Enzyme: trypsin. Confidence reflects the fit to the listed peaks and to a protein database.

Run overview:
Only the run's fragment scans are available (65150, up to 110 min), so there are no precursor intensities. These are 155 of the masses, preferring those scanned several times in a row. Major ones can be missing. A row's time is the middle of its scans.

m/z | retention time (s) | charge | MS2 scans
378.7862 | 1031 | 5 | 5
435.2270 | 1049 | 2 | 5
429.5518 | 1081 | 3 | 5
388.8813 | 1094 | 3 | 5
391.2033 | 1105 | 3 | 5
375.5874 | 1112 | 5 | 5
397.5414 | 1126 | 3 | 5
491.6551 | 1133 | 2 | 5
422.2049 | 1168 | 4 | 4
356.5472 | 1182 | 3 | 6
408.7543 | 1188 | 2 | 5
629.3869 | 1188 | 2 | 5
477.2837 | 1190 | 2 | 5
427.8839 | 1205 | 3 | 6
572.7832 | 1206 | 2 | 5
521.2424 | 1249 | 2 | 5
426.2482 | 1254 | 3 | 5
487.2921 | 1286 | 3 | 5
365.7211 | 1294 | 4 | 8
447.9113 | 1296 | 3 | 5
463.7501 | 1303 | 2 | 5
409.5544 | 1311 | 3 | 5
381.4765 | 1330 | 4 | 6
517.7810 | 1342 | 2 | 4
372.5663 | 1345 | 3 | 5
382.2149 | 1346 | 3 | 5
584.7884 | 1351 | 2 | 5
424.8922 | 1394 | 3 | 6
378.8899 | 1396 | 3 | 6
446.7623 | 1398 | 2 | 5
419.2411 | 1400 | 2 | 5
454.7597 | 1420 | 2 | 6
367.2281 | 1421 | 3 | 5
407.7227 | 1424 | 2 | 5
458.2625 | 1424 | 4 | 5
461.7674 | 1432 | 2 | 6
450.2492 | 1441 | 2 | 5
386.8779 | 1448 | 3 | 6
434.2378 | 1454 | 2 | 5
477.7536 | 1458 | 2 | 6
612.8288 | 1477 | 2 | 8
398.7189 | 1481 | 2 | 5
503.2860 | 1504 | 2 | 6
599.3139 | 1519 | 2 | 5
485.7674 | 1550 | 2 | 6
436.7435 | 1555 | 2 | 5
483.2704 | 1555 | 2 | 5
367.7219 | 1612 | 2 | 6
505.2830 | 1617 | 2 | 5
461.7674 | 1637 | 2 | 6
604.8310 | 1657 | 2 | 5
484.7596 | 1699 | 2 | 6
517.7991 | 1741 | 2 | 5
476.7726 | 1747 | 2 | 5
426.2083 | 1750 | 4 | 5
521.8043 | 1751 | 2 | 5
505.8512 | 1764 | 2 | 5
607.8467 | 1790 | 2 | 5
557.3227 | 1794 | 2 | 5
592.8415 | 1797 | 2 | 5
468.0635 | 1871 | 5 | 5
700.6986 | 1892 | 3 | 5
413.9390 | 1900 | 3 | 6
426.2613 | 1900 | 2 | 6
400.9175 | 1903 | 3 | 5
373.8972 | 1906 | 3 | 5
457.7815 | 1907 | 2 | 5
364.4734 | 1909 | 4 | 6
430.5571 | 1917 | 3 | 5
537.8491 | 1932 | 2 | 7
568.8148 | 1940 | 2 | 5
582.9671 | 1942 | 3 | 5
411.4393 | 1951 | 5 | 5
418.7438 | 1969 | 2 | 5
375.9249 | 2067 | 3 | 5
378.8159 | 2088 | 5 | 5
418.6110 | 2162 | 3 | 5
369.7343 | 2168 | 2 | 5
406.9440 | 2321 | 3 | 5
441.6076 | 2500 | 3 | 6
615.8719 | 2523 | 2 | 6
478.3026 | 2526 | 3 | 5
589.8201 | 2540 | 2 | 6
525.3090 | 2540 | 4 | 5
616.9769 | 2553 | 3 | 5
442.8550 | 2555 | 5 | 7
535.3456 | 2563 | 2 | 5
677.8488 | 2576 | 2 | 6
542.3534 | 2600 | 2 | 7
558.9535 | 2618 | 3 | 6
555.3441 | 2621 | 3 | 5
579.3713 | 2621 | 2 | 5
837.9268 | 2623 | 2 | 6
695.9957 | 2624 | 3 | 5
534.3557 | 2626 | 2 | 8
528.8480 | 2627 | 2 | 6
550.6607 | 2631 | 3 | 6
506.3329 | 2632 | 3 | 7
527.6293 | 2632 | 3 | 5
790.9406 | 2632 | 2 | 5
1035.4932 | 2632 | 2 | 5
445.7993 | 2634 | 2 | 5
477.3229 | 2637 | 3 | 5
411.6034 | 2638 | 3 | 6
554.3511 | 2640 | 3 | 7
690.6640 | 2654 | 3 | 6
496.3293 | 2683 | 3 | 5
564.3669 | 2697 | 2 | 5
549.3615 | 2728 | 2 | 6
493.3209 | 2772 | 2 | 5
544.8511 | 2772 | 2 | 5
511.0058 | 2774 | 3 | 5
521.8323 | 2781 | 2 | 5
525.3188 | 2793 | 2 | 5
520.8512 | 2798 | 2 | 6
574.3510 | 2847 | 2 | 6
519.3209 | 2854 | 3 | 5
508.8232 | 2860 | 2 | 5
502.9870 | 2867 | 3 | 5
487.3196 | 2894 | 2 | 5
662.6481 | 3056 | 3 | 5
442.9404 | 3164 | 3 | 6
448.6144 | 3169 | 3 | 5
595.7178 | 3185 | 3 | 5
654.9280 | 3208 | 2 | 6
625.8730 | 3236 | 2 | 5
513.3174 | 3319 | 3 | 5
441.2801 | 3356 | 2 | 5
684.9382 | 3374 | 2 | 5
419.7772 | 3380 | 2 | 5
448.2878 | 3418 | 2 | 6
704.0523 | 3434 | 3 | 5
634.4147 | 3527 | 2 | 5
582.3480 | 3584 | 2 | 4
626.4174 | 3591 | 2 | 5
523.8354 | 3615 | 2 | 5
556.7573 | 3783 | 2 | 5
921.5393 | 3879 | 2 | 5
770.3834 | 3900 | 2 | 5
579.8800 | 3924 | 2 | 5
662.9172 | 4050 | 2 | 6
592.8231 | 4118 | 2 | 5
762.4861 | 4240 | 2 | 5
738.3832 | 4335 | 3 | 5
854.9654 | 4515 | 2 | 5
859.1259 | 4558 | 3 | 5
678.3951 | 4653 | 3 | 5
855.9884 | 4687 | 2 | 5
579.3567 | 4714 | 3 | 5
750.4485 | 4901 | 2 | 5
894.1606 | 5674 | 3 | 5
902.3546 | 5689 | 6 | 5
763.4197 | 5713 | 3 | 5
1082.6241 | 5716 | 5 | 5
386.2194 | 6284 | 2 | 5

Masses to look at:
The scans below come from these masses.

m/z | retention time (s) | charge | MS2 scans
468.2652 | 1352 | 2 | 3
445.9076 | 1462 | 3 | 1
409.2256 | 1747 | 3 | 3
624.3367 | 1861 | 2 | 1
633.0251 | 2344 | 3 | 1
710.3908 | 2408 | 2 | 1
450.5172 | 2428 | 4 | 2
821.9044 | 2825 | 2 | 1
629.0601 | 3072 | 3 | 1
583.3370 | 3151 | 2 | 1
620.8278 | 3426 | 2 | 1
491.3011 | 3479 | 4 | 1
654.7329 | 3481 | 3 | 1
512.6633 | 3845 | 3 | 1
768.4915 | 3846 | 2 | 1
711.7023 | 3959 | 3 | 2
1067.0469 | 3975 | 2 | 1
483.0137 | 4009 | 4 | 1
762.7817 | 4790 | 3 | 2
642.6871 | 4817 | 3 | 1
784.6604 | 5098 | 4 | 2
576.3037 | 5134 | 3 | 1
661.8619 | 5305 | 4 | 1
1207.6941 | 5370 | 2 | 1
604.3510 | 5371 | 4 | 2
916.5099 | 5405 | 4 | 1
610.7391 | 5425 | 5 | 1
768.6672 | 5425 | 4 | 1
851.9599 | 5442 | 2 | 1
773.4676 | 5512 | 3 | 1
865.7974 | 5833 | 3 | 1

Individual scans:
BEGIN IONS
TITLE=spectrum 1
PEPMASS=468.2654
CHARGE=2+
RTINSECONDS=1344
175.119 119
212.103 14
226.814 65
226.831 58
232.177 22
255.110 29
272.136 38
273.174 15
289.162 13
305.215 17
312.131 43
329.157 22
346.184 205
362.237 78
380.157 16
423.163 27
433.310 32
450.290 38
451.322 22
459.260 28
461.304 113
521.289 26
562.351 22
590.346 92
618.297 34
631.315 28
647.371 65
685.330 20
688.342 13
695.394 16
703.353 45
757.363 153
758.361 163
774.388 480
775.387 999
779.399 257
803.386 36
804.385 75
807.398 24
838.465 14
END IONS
Best match: unidentified

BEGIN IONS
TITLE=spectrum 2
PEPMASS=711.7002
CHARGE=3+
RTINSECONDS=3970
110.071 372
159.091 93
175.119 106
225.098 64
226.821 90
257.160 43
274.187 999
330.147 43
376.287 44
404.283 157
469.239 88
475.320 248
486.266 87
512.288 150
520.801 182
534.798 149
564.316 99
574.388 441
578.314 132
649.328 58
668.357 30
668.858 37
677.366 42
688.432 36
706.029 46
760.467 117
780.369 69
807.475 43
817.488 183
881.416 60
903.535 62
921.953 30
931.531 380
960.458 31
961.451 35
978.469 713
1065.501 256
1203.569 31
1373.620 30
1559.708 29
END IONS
Best match: [+304.2071]-VAVWGNHSPTMYPDVR
Probability correct: 99%
What each peak is: 175.119: y1+, 274.187: y2+, 486.266: y4+, 649.328: y5+, 780.369: y6+, 881.416: y7+, 978.469: y8+, 1065.501: y9+, 1373.620: y12+, 1559.708: y13+, 404.283: b1+, 475.320: b2+, 574.388: b3+, 760.467: b4+, 817.488: b5+, 931.531: b6+, 534.798: b7++, 578.314: b8++, 677.366: b10++, 257.160: y2-NH3+, 469.239: y4-NH3+, 960.458: y8-H2O+, 961.451: y8-NH3+, 668.357: b10-H2O++, 376.287: a1+, 903.535: a6+, 706.029: p-NH3+++, 225.098: internal-HS, 330.147: internal-PTM, 110.071: imm H, 159.091: imm W, 668.858: b10-H2O++ isotope

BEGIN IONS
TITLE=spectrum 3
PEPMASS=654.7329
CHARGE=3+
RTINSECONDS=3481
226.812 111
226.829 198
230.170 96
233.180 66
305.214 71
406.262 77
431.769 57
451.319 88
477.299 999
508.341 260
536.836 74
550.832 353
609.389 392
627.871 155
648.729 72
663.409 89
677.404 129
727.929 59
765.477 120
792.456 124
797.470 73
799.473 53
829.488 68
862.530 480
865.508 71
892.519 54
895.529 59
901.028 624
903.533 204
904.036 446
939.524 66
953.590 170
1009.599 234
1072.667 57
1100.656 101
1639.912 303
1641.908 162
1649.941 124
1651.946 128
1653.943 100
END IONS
Best match: [+304.2071]-TK[+304.2071]DFPGVTGK[+304.2071]
Probability correct: 99%
What each peak is: 451.319: y1+, 508.341: y2+, 609.389: y3+, 765.477: y5+, 862.530: y6+, 431.769: y6++, 1009.599: y7+, 406.262: b1+, 953.590: b3+, 477.299: b3++, 1100.656: b4+, 550.832: b4++, 627.871: b6++, 677.404: b7++, 727.929: b8++, 1072.667: a4+, 648.729: p-H2O+++, 792.456: internal-K[+304.2071]DFP, 305.214: intact tag

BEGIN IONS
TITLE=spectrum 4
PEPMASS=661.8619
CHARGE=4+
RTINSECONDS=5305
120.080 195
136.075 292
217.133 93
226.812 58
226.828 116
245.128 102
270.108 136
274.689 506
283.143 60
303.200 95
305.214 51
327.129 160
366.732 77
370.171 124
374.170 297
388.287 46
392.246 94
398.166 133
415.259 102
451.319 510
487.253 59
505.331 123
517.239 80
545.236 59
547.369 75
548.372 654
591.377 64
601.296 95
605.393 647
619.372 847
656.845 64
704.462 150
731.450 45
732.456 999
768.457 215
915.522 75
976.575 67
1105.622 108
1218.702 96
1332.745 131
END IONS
Best match: [+304.2071]-SLNLPFELNPGDGAFYGPK[+304.2071]
Probability correct: 99%
What each peak is: 451.319: y1+, 548.372: y2+, 274.689: y2++, 605.393: y3+, 303.200: y3++, 768.457: y4+, 915.522: y5+, 656.845: y10++, 392.246: b1+, 505.331: b2+, 619.372: b3+, 732.456: b4+, 976.575: b6+, 1105.622: b7+, 1218.702: b8+, 1332.745: b9+, 591.377: a3+, 704.462: a4+, 217.133: internal-PF-CO, 245.128: internal-PF, 270.108: internal-PGD, 327.129: internal-PGDG, 374.170: internal-PFE, 398.166: internal-PGDGA, 487.253: internal-LPFE, 545.236: internal-PGDGAF, 601.296: internal-PFELN, 120.080: imm F, 136.075: imm Y, 305.214: intact tag

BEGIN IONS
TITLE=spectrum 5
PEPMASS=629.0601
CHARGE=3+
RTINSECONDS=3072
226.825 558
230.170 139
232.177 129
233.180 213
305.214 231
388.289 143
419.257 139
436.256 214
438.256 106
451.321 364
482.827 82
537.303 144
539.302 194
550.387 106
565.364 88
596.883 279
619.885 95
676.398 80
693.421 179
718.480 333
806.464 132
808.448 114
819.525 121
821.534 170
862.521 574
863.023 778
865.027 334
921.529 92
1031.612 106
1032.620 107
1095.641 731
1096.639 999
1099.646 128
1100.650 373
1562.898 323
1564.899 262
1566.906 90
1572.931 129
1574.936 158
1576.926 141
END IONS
Best match: [+304.2071]-NLK[+304.2071]LDQNK[+304.2071]
Probability correct: 90%
What each peak is: 451.321: y1+, 565.364: y2+, 693.421: y3+, 808.448: y4+, 921.529: y5+, 419.257: b1+, 482.827: b3++, 596.883: b5++, 676.398: y3-NH3+, 305.214: intact tag

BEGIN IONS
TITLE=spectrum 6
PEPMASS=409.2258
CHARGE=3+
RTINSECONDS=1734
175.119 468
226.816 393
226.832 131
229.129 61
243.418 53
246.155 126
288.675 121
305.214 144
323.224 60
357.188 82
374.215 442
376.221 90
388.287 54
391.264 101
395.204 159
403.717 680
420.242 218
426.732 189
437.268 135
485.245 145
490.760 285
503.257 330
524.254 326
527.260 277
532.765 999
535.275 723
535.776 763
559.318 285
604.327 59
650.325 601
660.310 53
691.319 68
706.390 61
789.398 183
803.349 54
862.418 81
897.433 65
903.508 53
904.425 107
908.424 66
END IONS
Best match: [+304.2071]-DRFEQAR
Probability correct: 99%
What each peak is: 175.119: y1+, 246.155: y2+, 374.215: y3+, 503.257: y4+, 650.325: y5+, 403.717: y6++, 420.242: b1+, 288.675: b2++, 426.732: b4++, 490.760: b5++, 229.129: y2-NH3+, 357.188: y3-NH3+, 485.245: y4-H2O+, 789.398: y6-NH3+, 395.204: y6-NH3++, 559.318: b2-NH3+, 706.390: b3-NH3+, 305.214: intact tag

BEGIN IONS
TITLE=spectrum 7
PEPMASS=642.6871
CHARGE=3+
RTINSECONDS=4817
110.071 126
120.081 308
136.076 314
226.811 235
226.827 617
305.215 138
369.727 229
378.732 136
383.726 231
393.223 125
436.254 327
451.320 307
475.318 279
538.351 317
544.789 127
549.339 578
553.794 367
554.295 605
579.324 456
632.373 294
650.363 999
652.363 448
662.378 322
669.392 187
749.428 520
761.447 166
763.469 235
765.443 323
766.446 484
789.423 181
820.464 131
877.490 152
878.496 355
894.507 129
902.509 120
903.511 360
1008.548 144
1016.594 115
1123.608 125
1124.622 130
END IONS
Best match: [+304.2071]-MITIDGNGAVASVAFR
Probability correct: 99%
What each peak is: 393.223: y3+, 579.324: y5+, 650.363: y6+, 749.428: y7+, 820.464: y8+, 877.490: y9+, 436.254: b1+, 549.339: b2+, 763.469: b4+, 878.496: b5+, 632.373: b3-H2O+, 120.081: imm F, 305.215: intact tag

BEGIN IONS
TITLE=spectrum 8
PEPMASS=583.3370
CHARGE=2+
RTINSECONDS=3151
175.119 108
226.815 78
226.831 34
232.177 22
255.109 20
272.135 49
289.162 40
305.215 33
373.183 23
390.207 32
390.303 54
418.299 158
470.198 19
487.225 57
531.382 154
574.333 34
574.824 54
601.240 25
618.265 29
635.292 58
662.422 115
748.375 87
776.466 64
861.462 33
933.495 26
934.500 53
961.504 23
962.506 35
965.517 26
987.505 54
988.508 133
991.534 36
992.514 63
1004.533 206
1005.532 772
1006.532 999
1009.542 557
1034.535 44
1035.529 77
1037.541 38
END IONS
Best match: [+304.2071]-LIMNTNR
Probability correct: 99%
What each peak is: 175.119: y1+, 289.162: y2+, 390.207: y3+, 635.292: y5+, 748.375: y6+, 418.299: b1+, 531.382: b2+, 662.422: b3+, 776.466: b4+, 272.135: y2-NH3+, 373.183: y3-NH3+, 487.225: y4-NH3+, 618.265: y5-NH3+, 390.303: a1+, 574.333: p-H2O++, 574.824: p-NH3++, 305.215: intact tag

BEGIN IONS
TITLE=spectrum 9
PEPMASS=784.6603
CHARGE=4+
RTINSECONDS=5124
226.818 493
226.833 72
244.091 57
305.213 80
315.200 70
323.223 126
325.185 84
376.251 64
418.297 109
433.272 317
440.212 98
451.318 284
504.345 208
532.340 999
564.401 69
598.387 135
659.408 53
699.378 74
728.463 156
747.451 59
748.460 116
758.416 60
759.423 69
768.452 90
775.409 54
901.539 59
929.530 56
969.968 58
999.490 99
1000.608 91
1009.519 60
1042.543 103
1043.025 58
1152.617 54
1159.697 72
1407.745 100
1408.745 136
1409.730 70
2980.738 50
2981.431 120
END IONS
Best match: [+304.2071]-LGPYEFIC[+57.0215]TGRPDEGIPAVC[+57.0215]FK[+304.2071] selected as M+1
Probability correct: 60%
What each peak is: 451.318: y1+, 598.387: y2+, 758.416: y3+, 418.297: b1+, 305.213: intact tag, 759.423: y3+ isotope

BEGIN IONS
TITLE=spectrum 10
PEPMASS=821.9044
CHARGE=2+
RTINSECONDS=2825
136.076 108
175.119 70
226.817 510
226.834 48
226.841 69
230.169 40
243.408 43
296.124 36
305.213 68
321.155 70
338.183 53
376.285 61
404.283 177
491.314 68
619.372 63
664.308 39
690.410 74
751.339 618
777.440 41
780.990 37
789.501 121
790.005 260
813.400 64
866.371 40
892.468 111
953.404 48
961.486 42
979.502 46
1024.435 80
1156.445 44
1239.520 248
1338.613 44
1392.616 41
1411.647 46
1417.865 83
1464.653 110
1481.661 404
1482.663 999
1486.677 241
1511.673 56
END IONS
Best match: [+304.2071]-VSQASDSYYYR
Probability correct: 99%
What each peak is: 175.119: y1+, 338.183: y2+, 664.308: y4+, 751.339: y5+, 866.371: y6+, 953.404: y7+, 1024.435: y8+, 1239.520: y10+, 404.283: b1+, 491.314: b2+, 619.372: b3+, 690.410: b4+, 777.440: b5+, 892.468: b6+, 979.502: b7+, 321.155: y2-NH3+, 961.486: b7-H2O+, 376.285: a1+, 136.076: imm Y, 305.213: intact tag

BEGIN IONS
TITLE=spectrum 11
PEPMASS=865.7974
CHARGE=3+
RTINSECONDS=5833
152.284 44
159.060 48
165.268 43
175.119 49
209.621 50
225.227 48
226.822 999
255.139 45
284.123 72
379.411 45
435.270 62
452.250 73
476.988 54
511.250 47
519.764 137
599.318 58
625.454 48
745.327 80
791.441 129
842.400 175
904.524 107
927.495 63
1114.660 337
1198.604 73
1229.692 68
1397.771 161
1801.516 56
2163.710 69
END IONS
Best match: [+304.2071]-M[+15.9949]FENITAAPADPILGLADLFR
Probability correct: 99%
What each peak is: 175.119: y1+, 435.270: y3+, 791.441: y7+, 904.524: y8+, 1114.660: y10+, 1229.692: y11+, 1397.771: y13+, 452.250: b1+, 599.318: b2+, 842.400: b4+, 1198.604: b8+, 284.123: internal-PAD

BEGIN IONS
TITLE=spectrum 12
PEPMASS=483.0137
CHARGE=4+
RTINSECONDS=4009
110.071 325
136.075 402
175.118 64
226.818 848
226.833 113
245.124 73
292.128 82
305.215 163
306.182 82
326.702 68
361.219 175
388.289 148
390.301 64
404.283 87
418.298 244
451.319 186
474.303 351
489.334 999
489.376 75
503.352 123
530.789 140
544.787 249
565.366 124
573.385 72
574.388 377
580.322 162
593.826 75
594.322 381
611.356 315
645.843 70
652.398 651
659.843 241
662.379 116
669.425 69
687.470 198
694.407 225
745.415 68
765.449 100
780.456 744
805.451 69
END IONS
Best match: [+304.2071]-VDRYSYVMHLVSR
Probability correct: 98%
What each peak is: 175.118: y1+, 361.219: y3+, 474.303: y4+, 611.356: y5+, 306.182: y5++, 404.283: b1+, 544.787: b6++, 594.322: b7++, 659.843: b8++, 245.124: y2-NH3+, 110.071: imm H, 136.075: imm Y, 305.215: intact tag

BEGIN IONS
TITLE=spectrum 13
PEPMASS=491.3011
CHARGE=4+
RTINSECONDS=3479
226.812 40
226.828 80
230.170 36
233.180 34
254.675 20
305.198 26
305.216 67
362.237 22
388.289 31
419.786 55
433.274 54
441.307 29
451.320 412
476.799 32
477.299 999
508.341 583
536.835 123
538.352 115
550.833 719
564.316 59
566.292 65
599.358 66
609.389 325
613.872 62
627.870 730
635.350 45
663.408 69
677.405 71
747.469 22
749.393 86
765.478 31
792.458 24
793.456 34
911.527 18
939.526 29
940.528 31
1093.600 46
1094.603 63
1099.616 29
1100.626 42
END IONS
The same neutral mass as scan 3, in a different charge state and at about the same time. Recurring here: scan 3's b3++, b4++, b6++, b7++, y1+, y2+, y3+ and y5+.
Best match: [+304.2071]-TK[+304.2071]DFPGVTGK[+304.2071]
Probability correct: 99%
What each peak is: 451.320: y1+, 508.341: y2+, 254.675: y2++, 609.389: y3+, 305.198: y3++, 765.478: y5+, 419.786: b2++, 477.299: b3++, 550.833: b4++, 599.358: b5++, 627.870: b6++, 677.405: b7++, 747.469: y5-H2O+, 792.458: internal-K[+304.2071]DFP, 305.216: intact tag

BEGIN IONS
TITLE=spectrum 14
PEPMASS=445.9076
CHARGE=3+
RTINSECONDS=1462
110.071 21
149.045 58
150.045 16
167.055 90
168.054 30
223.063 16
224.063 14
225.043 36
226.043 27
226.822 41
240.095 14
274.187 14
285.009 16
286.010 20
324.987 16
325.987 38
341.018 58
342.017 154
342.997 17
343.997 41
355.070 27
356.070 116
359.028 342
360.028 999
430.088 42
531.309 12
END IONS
Best match: [+304.2071]-PQ[+0.9840]HDQLHR
Probability correct: 45%
What each peak is: 531.309: b2+, 110.071: imm H

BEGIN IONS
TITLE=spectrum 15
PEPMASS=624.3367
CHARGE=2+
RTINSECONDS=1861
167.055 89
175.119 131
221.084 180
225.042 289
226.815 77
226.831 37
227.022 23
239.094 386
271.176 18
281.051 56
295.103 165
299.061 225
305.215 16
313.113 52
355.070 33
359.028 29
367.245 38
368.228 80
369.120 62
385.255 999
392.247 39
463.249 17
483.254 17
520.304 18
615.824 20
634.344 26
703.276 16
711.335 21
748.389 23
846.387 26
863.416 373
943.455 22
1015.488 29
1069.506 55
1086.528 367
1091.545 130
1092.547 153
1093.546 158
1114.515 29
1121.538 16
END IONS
Best match: [+304.2071]-SQNNDPIR
Probability correct: 99%
What each peak is: 175.119: y1+, 385.255: y3+, 392.247: b1+, 520.304: b2+, 634.344: b3+, 748.389: b4+, 863.416: b5+, 271.176: y2-NH3+, 367.245: y3-H2O+, 368.228: y3-NH3+, 483.254: y4-NH3+, 711.335: y6-NH3+, 846.387: b5-NH3+, 615.824: p-NH3++, 305.215: intact tag

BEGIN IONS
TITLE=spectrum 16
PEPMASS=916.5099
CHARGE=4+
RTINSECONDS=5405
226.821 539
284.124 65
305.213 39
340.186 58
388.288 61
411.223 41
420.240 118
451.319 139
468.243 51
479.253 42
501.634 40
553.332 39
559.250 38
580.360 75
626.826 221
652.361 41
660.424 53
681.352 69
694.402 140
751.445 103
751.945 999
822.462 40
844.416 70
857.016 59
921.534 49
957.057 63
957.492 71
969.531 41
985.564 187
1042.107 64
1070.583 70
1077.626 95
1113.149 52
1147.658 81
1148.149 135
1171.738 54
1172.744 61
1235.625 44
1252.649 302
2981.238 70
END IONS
Best match: [+304.2071]-N[+0.9840]NFYLIK[+304.2071]PIEAGLAASVPADFQNEK[+304.2071]
Probability correct: 95%
What each peak is: 451.319: y1+, 580.360: y2+, 694.402: y3+, 822.462: y4+, 969.531: y5+, 1252.649: y8+, 626.826: y8++, 420.240: b1+, 681.352: b3+, 844.416: b4+, 957.492: b5+, 1070.583: b6+, 751.945: b7++, 857.016: b9++, 921.534: b10++, 957.057: b11++, 985.564: b12++, 1042.107: b13++, 1077.626: b14++, 1113.149: b15++, 1235.625: y8-NH3+, 1147.658: b16-H2O++, 1148.149: b16-NH3++, 284.124: internal-PAD, 340.186: internal-PIE, 411.223: internal-PIEA, 468.243: internal-PIEAG, 559.250: internal-PADFQ, 305.213: intact tag

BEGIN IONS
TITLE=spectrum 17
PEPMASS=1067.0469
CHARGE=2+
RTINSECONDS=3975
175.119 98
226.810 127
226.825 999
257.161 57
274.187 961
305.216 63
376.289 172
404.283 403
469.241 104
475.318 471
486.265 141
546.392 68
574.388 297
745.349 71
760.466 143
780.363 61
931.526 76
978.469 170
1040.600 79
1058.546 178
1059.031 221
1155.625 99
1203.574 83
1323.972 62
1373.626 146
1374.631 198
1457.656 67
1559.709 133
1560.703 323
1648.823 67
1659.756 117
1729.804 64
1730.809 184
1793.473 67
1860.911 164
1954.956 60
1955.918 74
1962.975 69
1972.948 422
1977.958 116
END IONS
The same neutral mass as scan 2, in a different charge state and at about the same time. Shared peaks include scan 2's b6+, y1+, y2+, y4+, y6+, y8+, y12+ and y13+.
Best match: [+304.2071]-VAVWGNHSPTMYPDVR
Probability correct: 99%
What each peak is: 175.119: y1+, 274.187: y2+, 486.265: y4+, 780.363: y6+, 978.469: y8+, 1373.626: y12+, 1559.709: y13+, 1729.804: y15+, 404.283: b1+, 475.318: b2+, 574.388: b3+, 760.466: b4+, 931.526: b6+, 1155.625: b8+, 257.161: y2-NH3+, 469.241: y4-NH3+, 376.289: a1+, 546.392: a3+, 305.216: intact tag, 1374.631: y12+ isotope

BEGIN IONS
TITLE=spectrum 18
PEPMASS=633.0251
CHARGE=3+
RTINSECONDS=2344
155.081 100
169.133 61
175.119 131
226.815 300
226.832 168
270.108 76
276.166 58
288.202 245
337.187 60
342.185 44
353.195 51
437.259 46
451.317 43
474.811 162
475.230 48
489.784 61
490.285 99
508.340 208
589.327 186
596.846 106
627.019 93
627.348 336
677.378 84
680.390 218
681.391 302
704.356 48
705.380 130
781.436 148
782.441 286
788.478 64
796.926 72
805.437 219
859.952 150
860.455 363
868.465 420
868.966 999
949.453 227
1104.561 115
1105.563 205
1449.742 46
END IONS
Best match: [+304.2071]-REDEDVK[+304.2071]EIR
Probability correct: 90%
What each peak is: 175.119: y1+, 288.202: y2+, 474.811: y5++, 596.846: y7++, 705.380: b3+, 353.195: b3++, 949.453: b5+, 475.230: b5++, 805.437: b8++, 796.926: b8-NH3++, 627.019: p-H2O+++, 627.348: p-NH3+++

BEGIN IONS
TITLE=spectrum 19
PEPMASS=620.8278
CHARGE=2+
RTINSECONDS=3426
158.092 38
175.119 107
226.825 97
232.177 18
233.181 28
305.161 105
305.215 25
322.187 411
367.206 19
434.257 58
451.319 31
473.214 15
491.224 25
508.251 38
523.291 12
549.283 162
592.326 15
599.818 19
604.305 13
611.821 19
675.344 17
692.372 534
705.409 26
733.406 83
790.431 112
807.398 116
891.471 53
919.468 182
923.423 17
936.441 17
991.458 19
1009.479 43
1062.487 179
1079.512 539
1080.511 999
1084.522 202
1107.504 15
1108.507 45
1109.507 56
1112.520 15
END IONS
Best match: [+304.2071]-EDALGEFR
Probability correct: 99%
What each peak is: 175.119: y1+, 322.187: y2+, 508.251: y4+, 692.372: y6+, 807.398: y7+, 434.257: b1+, 549.283: b2+, 733.406: b4+, 790.431: b5+, 919.468: b6+, 158.092: y1-NH3+, 305.161: y2-NH3+, 491.224: y4-NH3+, 604.305: y5-NH3+, 675.344: y6-NH3+, 592.326: a3+, 705.409: a4+, 891.471: a6+, 611.821: p-H2O++, 305.215: intact tag

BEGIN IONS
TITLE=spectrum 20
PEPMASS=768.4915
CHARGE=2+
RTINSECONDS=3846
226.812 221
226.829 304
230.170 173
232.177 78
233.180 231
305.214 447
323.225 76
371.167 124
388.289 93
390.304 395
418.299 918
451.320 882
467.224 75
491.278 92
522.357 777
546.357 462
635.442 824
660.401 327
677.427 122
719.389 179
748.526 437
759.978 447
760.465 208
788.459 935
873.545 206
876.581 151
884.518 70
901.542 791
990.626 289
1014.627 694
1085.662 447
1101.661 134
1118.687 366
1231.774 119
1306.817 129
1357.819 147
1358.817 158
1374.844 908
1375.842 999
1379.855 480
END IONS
Best match: [+304.2071]-IQNQILAK[+304.2071]
Probability correct: 99%
What each peak is: 451.320: y1+, 522.357: y2+, 635.442: y3+, 748.526: y4+, 876.581: y5+, 990.626: y6+, 1118.687: y7+, 418.299: b1+, 546.357: b2+, 660.401: b3+, 788.459: b4+, 901.542: b5+, 1014.627: b6+, 1085.662: b7+, 1101.661: y7-NH3+, 884.518: b5-NH3+, 390.304: a1+, 760.465: a4+, 873.545: a5+, 759.978: p-NH3++, 371.167: internal-QNQ, 305.214: intact tag

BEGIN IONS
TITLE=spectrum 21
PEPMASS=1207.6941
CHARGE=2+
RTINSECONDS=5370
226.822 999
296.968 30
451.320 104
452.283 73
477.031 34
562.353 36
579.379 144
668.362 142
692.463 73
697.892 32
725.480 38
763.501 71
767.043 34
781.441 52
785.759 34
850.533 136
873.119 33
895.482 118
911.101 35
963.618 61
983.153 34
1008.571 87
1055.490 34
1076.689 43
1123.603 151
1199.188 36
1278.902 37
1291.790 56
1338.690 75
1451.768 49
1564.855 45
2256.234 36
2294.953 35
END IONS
Best match: [+304.2071]-FSELNLDSQLLSAIQK[+304.2071]
Probability correct: 99%
What each peak is: 451.320: y1+, 579.379: y2+, 692.463: y3+, 763.501: y4+, 850.533: y5+, 963.618: y6+, 1291.790: y9+, 452.283: b1+, 668.362: b3+, 781.441: b4+, 895.482: b5+, 1008.571: b6+, 1123.603: b7+, 1338.690: b9+, 1451.768: b10+, 1564.855: b11+, 562.353: y2-NH3+, 1199.188: p-NH3++

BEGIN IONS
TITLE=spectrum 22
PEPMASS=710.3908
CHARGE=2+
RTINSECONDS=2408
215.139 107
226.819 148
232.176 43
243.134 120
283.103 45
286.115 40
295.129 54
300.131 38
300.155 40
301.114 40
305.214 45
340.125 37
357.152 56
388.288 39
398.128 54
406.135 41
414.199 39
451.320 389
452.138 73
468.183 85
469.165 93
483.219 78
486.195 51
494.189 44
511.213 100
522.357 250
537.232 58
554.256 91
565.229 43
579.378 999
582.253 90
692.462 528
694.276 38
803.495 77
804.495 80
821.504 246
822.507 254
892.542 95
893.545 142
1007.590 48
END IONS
Best match: LEGNNAELGAK[+304.2071]
Probability correct: 99%
What each peak is: 451.320: y1+, 522.357: y2+, 579.378: y3+, 692.462: y4+, 821.504: y5+, 892.542: y6+, 243.134: b2+, 300.155: b3+, 414.199: b4+, 803.495: y5-H2O+, 511.213: b5-NH3+, 582.253: b6-NH3+, 215.139: a2+, 283.103: internal-EGN-H2O, 286.115: internal-GNN, 300.131: internal-NNA, 301.114: internal-EGN, 357.152: internal-GNNA, 305.214: intact tag, 804.495: y5-H2O+ isotope, 822.507: y5+ isotope

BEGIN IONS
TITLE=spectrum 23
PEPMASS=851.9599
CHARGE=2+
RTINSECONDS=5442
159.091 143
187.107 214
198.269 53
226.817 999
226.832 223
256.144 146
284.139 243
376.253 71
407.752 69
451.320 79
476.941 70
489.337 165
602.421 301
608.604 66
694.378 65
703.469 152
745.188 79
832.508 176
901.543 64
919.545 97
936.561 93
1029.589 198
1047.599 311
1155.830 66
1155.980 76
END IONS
Best match: [+304.2071]-ALLTESQPWWPA
Probability correct: 99%
What each peak is: 187.107: y2+, 376.253: b1+, 489.337: b2+, 602.421: b3+, 703.469: b4+, 832.508: b5+, 919.545: b6+, 1047.599: b7+, 1029.589: b7-H2O+, 256.144: internal-PW-CO, 284.139: internal-PW, 159.091: imm W

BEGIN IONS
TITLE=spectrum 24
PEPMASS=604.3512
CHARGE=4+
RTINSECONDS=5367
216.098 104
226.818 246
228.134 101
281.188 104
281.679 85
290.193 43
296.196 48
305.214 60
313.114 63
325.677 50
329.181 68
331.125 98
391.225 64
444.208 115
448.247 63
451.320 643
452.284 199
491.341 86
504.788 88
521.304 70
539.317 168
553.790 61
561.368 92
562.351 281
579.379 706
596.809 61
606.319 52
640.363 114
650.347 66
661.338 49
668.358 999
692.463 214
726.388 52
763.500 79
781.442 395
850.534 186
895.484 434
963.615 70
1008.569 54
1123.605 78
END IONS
Same neutral mass as scan 21, in a different charge state and at about the same time. The peaks in common include that scan's b6+, b7+, y1+, y2+, y3+, y4+, y5+ and y6+.
Best match: [+304.2071]-FSELNLDSQLLSAIQK[+304.2071]
Probability correct: 99%
What each peak is: 451.320: y1+, 579.379: y2+, 290.193: y2++, 692.463: y3+, 763.500: y4+, 850.534: y5+, 963.615: y6+, 452.284: b1+, 539.317: b2+, 668.358: b3+, 781.442: b4+, 895.484: b5+, 1008.569: b6+, 1123.605: b7+, 561.368: y2-H2O+, 562.351: y2-NH3+, 281.679: y2-NH3++, 521.304: b2-H2O+, 650.347: b3-H2O+, 640.363: a3+, 216.098: internal-SQ, 228.134: internal-LN, 313.114: internal-DSQ-H2O, 329.181: internal-SQL, 331.125: internal-DSQ, 444.208: internal-SELN, 305.214: intact tag

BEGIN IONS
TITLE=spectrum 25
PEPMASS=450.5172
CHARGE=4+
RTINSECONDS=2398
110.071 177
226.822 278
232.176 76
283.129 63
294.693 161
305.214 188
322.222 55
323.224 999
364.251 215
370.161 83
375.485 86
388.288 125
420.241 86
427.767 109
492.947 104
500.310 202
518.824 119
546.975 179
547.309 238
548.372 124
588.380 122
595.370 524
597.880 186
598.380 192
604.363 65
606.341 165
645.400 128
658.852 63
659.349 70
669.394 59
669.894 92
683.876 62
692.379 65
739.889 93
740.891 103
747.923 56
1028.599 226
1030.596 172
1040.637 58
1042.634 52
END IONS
Best match: unknown

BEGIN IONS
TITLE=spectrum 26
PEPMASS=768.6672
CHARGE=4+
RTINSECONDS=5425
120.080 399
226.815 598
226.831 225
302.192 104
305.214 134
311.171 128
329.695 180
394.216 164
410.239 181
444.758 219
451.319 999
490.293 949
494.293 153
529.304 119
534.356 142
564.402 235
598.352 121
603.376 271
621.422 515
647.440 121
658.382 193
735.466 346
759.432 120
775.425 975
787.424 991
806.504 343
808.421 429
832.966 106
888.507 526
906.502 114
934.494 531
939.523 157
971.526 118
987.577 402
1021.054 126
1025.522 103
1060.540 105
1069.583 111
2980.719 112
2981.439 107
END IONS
Best match: [+304.2071]-GQPAEFPVGGVIPGWTEALQLM[+15.9949]K[+304.2071], carrying a sodium ion in place of a proton (+21.982 Da) at an undetermined site
Probability correct: 40%
What each peak is: 451.319: y1+, 598.352: y2+, 808.421: y11++, 971.526: y15++, 1021.054: y16++, 1069.583: y17++, 490.293: b2+, 658.382: b4+, 787.424: b5+, 934.494: b6+, 534.356: y2-CH4SO+, 647.440: y3-CH4SO+, 939.523: y15-CH4SO++, 759.432: a5+, 906.502: a6+, 311.171: internal-PVGG, 410.239: internal-PVGGV, 120.080: imm F, 305.214: intact tag

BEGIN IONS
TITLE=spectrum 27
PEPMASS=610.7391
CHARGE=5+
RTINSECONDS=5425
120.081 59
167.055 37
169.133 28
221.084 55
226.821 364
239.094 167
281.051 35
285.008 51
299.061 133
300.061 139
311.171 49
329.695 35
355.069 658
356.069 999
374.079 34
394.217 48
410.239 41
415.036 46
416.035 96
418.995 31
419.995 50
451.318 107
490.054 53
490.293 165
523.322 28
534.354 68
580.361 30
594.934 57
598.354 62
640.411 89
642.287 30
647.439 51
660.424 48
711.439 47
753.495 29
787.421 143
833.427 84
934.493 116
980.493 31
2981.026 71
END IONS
Best match: [+304.2071]-GQPAEFPVGGVIPGWTEALQLM[+15.9949]K[+304.2071]
Probability correct: 90%
What each peak is: 451.318: y1+, 598.354: y2+, 711.439: y3+, 490.293: b2+, 787.421: b5+, 934.493: b6+, 534.354: y2-CH4SO+, 647.439: y3-CH4SO+, 120.081: imm F

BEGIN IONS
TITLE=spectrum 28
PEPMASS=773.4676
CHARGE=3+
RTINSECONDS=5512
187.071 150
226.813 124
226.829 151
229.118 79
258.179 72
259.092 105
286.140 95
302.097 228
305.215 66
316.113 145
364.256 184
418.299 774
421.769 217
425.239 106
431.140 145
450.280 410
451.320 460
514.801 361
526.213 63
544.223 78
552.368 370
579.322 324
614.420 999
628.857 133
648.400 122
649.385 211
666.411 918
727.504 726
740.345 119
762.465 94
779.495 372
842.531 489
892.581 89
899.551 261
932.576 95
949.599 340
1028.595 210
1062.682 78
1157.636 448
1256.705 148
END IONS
Best match: [+304.2071]-LPVLDGEEVIGLINTK[+304.2071]
Probability correct: 99%
What each peak is: 451.320: y1+, 552.368: y2+, 666.411: y3+, 779.495: y4+, 892.581: y5+, 949.599: y6+, 1062.682: y7+, 418.299: b1+, 614.420: b3+, 727.504: b4+, 842.531: b5+, 899.551: b6+, 1028.595: b7+, 1157.636: b8+, 1256.705: b9+, 648.400: y3-H2O+, 649.385: y3-NH3+, 762.465: y4-NH3+, 932.576: y6-NH3+, 187.071: internal-GE, 229.118: internal-LD, 259.092: internal-EE, 286.140: internal-LDG, 302.097: internal-DGE, 316.113: internal-GEE, 425.239: internal-PVLD, 431.140: internal-DGEE, 305.215: intact tag

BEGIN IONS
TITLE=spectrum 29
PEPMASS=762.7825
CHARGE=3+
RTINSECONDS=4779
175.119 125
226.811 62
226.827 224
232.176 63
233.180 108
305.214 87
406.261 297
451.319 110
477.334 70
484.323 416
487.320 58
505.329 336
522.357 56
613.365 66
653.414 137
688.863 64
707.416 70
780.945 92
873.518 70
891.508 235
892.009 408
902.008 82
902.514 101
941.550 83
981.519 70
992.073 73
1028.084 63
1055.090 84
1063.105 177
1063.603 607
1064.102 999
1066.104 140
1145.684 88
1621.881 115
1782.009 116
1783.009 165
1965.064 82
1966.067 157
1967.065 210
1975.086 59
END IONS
Best match: [+304.2071]-TVPTYDK[+304.2071]FIEPVLR
Probability correct: 99%
What each peak is: 175.119: y1+, 484.323: y4+, 613.365: y5+, 873.518: y7+, 653.414: y8++, 1782.009: y12+, 891.508: y12++, 406.261: b1+, 505.329: b2+, 981.519: b6+, 707.416: b7++, 780.945: b8++, 902.008: b10++, 487.320: b2-H2O+, 477.334: a2+, 305.214: intact tag, 892.009: y12++ isotope, 902.514: b10++ isotope, 1783.009: y12+ isotope

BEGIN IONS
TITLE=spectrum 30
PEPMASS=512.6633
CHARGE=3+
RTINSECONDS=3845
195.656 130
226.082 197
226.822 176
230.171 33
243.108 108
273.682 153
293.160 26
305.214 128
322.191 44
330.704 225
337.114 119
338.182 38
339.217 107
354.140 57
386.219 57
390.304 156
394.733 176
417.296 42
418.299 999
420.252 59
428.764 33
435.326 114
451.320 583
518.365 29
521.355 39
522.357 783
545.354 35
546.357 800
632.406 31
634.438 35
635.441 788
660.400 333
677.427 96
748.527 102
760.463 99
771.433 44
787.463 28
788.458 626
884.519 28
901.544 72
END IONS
Same neutral mass as scan 20, at another charge and at about the same time. The peaks in common include that scan's b2+, b3+, b4+, b5+, y1+, y2+, y3+ and y4+.
Best match: [+304.2071]-IQNQILAK[+304.2071]
Probability correct: 99%
What each peak is: 451.320: y1+, 522.357: y2+, 635.441: y3+, 748.527: y4+, 418.299: b1+, 546.357: b2+, 660.400: b3+, 788.458: b4+, 901.544: b5+, 771.433: b4-NH3+, 884.519: b5-NH3+, 390.304: a1+, 518.365: a2+, 632.406: a3+, 760.463: a4+, 243.108: internal-QN, 305.214: intact tag

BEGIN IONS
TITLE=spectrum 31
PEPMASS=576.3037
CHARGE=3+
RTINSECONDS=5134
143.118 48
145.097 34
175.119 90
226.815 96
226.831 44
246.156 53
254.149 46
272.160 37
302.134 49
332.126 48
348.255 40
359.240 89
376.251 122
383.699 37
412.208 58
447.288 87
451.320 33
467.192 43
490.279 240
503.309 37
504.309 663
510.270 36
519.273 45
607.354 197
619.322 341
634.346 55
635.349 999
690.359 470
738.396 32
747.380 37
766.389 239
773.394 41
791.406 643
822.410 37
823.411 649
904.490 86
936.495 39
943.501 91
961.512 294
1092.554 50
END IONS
Best match: [+304.2071]-AAGMMGLTAEMLAR
Probability correct: 99%
What each peak is: 175.119: y1+, 246.156: y2+, 359.240: y3+, 490.279: y4+, 619.322: y5+, 690.359: y6+, 791.406: y7+, 904.490: y8+, 961.512: y9+, 1092.554: y10+, 376.251: b1+, 447.288: b2+, 504.309: b3+, 635.349: b4+, 766.389: b5+, 823.411: b6+, 936.495: b7+, 773.394: y7-H2O+, 943.501: y9-H2O+, 348.255: a1+, 607.354: a4+, 738.396: a5+, 254.149: internal-GLT-H2O, 272.160: internal-GLT, 302.134: internal-TAE, 332.126: internal-AEM

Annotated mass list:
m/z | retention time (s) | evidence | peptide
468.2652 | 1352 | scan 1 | unassigned
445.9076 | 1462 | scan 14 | [+304.2071]-PQ[+0.9840]HDQLHR (only a guess)
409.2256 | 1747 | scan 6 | [+304.2071]-DRFEQAR
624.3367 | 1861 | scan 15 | [+304.2071]-SQNNDPIR
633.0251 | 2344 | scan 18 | [+304.2071]-REDEDVK[+304.2071]EIR
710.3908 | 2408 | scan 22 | LEGNNAELGAK[+304.2071]
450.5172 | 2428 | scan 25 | unassigned
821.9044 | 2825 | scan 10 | [+304.2071]-VSQASDSYYYR
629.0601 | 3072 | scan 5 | [+304.2071]-NLK[+304.2071]LDQNK[+304.2071]
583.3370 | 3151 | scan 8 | [+304.2071]-LIMNTNR
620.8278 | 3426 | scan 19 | [+304.2071]-EDALGEFR
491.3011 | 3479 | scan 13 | [+304.2071]-TK[+304.2071]DFPGVTGK[+304.2071]
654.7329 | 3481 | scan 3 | [+304.2071]-TK[+304.2071]DFPGVTGK[+304.2071]
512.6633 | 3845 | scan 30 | [+304.2071]-IQNQILAK[+304.2071]
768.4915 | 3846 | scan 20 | [+304.2071]-IQNQILAK[+304.2071]
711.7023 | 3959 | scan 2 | [+304.2071]-VAVWGNHSPTMYPDVR
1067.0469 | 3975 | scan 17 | [+304.2071]-VAVWGNHSPTMYPDVR
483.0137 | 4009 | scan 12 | [+304.2071]-VDRYSYVMHLVSR
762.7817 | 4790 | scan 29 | [+304.2071]-TVPTYDK[+304.2071]FIEPVLR
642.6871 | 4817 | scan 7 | [+304.2071]-MITIDGNGAVASVAFR
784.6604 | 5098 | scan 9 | [+304.2071]-LGPYEFIC[+57.0215]TGRPDEGIPAVC[+57.0215]FK[+304.2071] selected as M+1 (uncertain)
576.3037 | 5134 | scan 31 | [+304.2071]-AAGMMGLTAEMLAR
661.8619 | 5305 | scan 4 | [+304.2071]-SLNLPFELNPGDGAFYGPK[+304.2071]
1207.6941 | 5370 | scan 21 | [+304.2071]-FSELNLDSQLLSAIQK[+304.2071]
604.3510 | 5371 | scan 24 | [+304.2071]-FSELNLDSQLLSAIQK[+304.2071]
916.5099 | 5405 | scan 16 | [+304.2071]-N[+0.9840]NFYLIK[+304.2071]PIEAGLAASVPADFQNEK[+304.2071]
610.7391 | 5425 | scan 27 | [+304.2071]-GQPAEFPVGGVIPGWTEALQLM[+15.9949]K[+304.2071]
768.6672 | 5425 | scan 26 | [+304.2071]-GQPAEFPVGGVIPGWTEALQLM[+15.9949]K[+304.2071] + a sodium ion in place of a proton (+21.982 Da) (site open) (only a guess)
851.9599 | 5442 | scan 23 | [+304.2071]-ALLTESQPWWPA
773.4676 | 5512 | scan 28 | [+304.2071]-LPVLDGEEVIGLINTK[+304.2071]
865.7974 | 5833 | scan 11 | [+304.2071]-M[+15.9949]FENITAAPADPILGLADLFR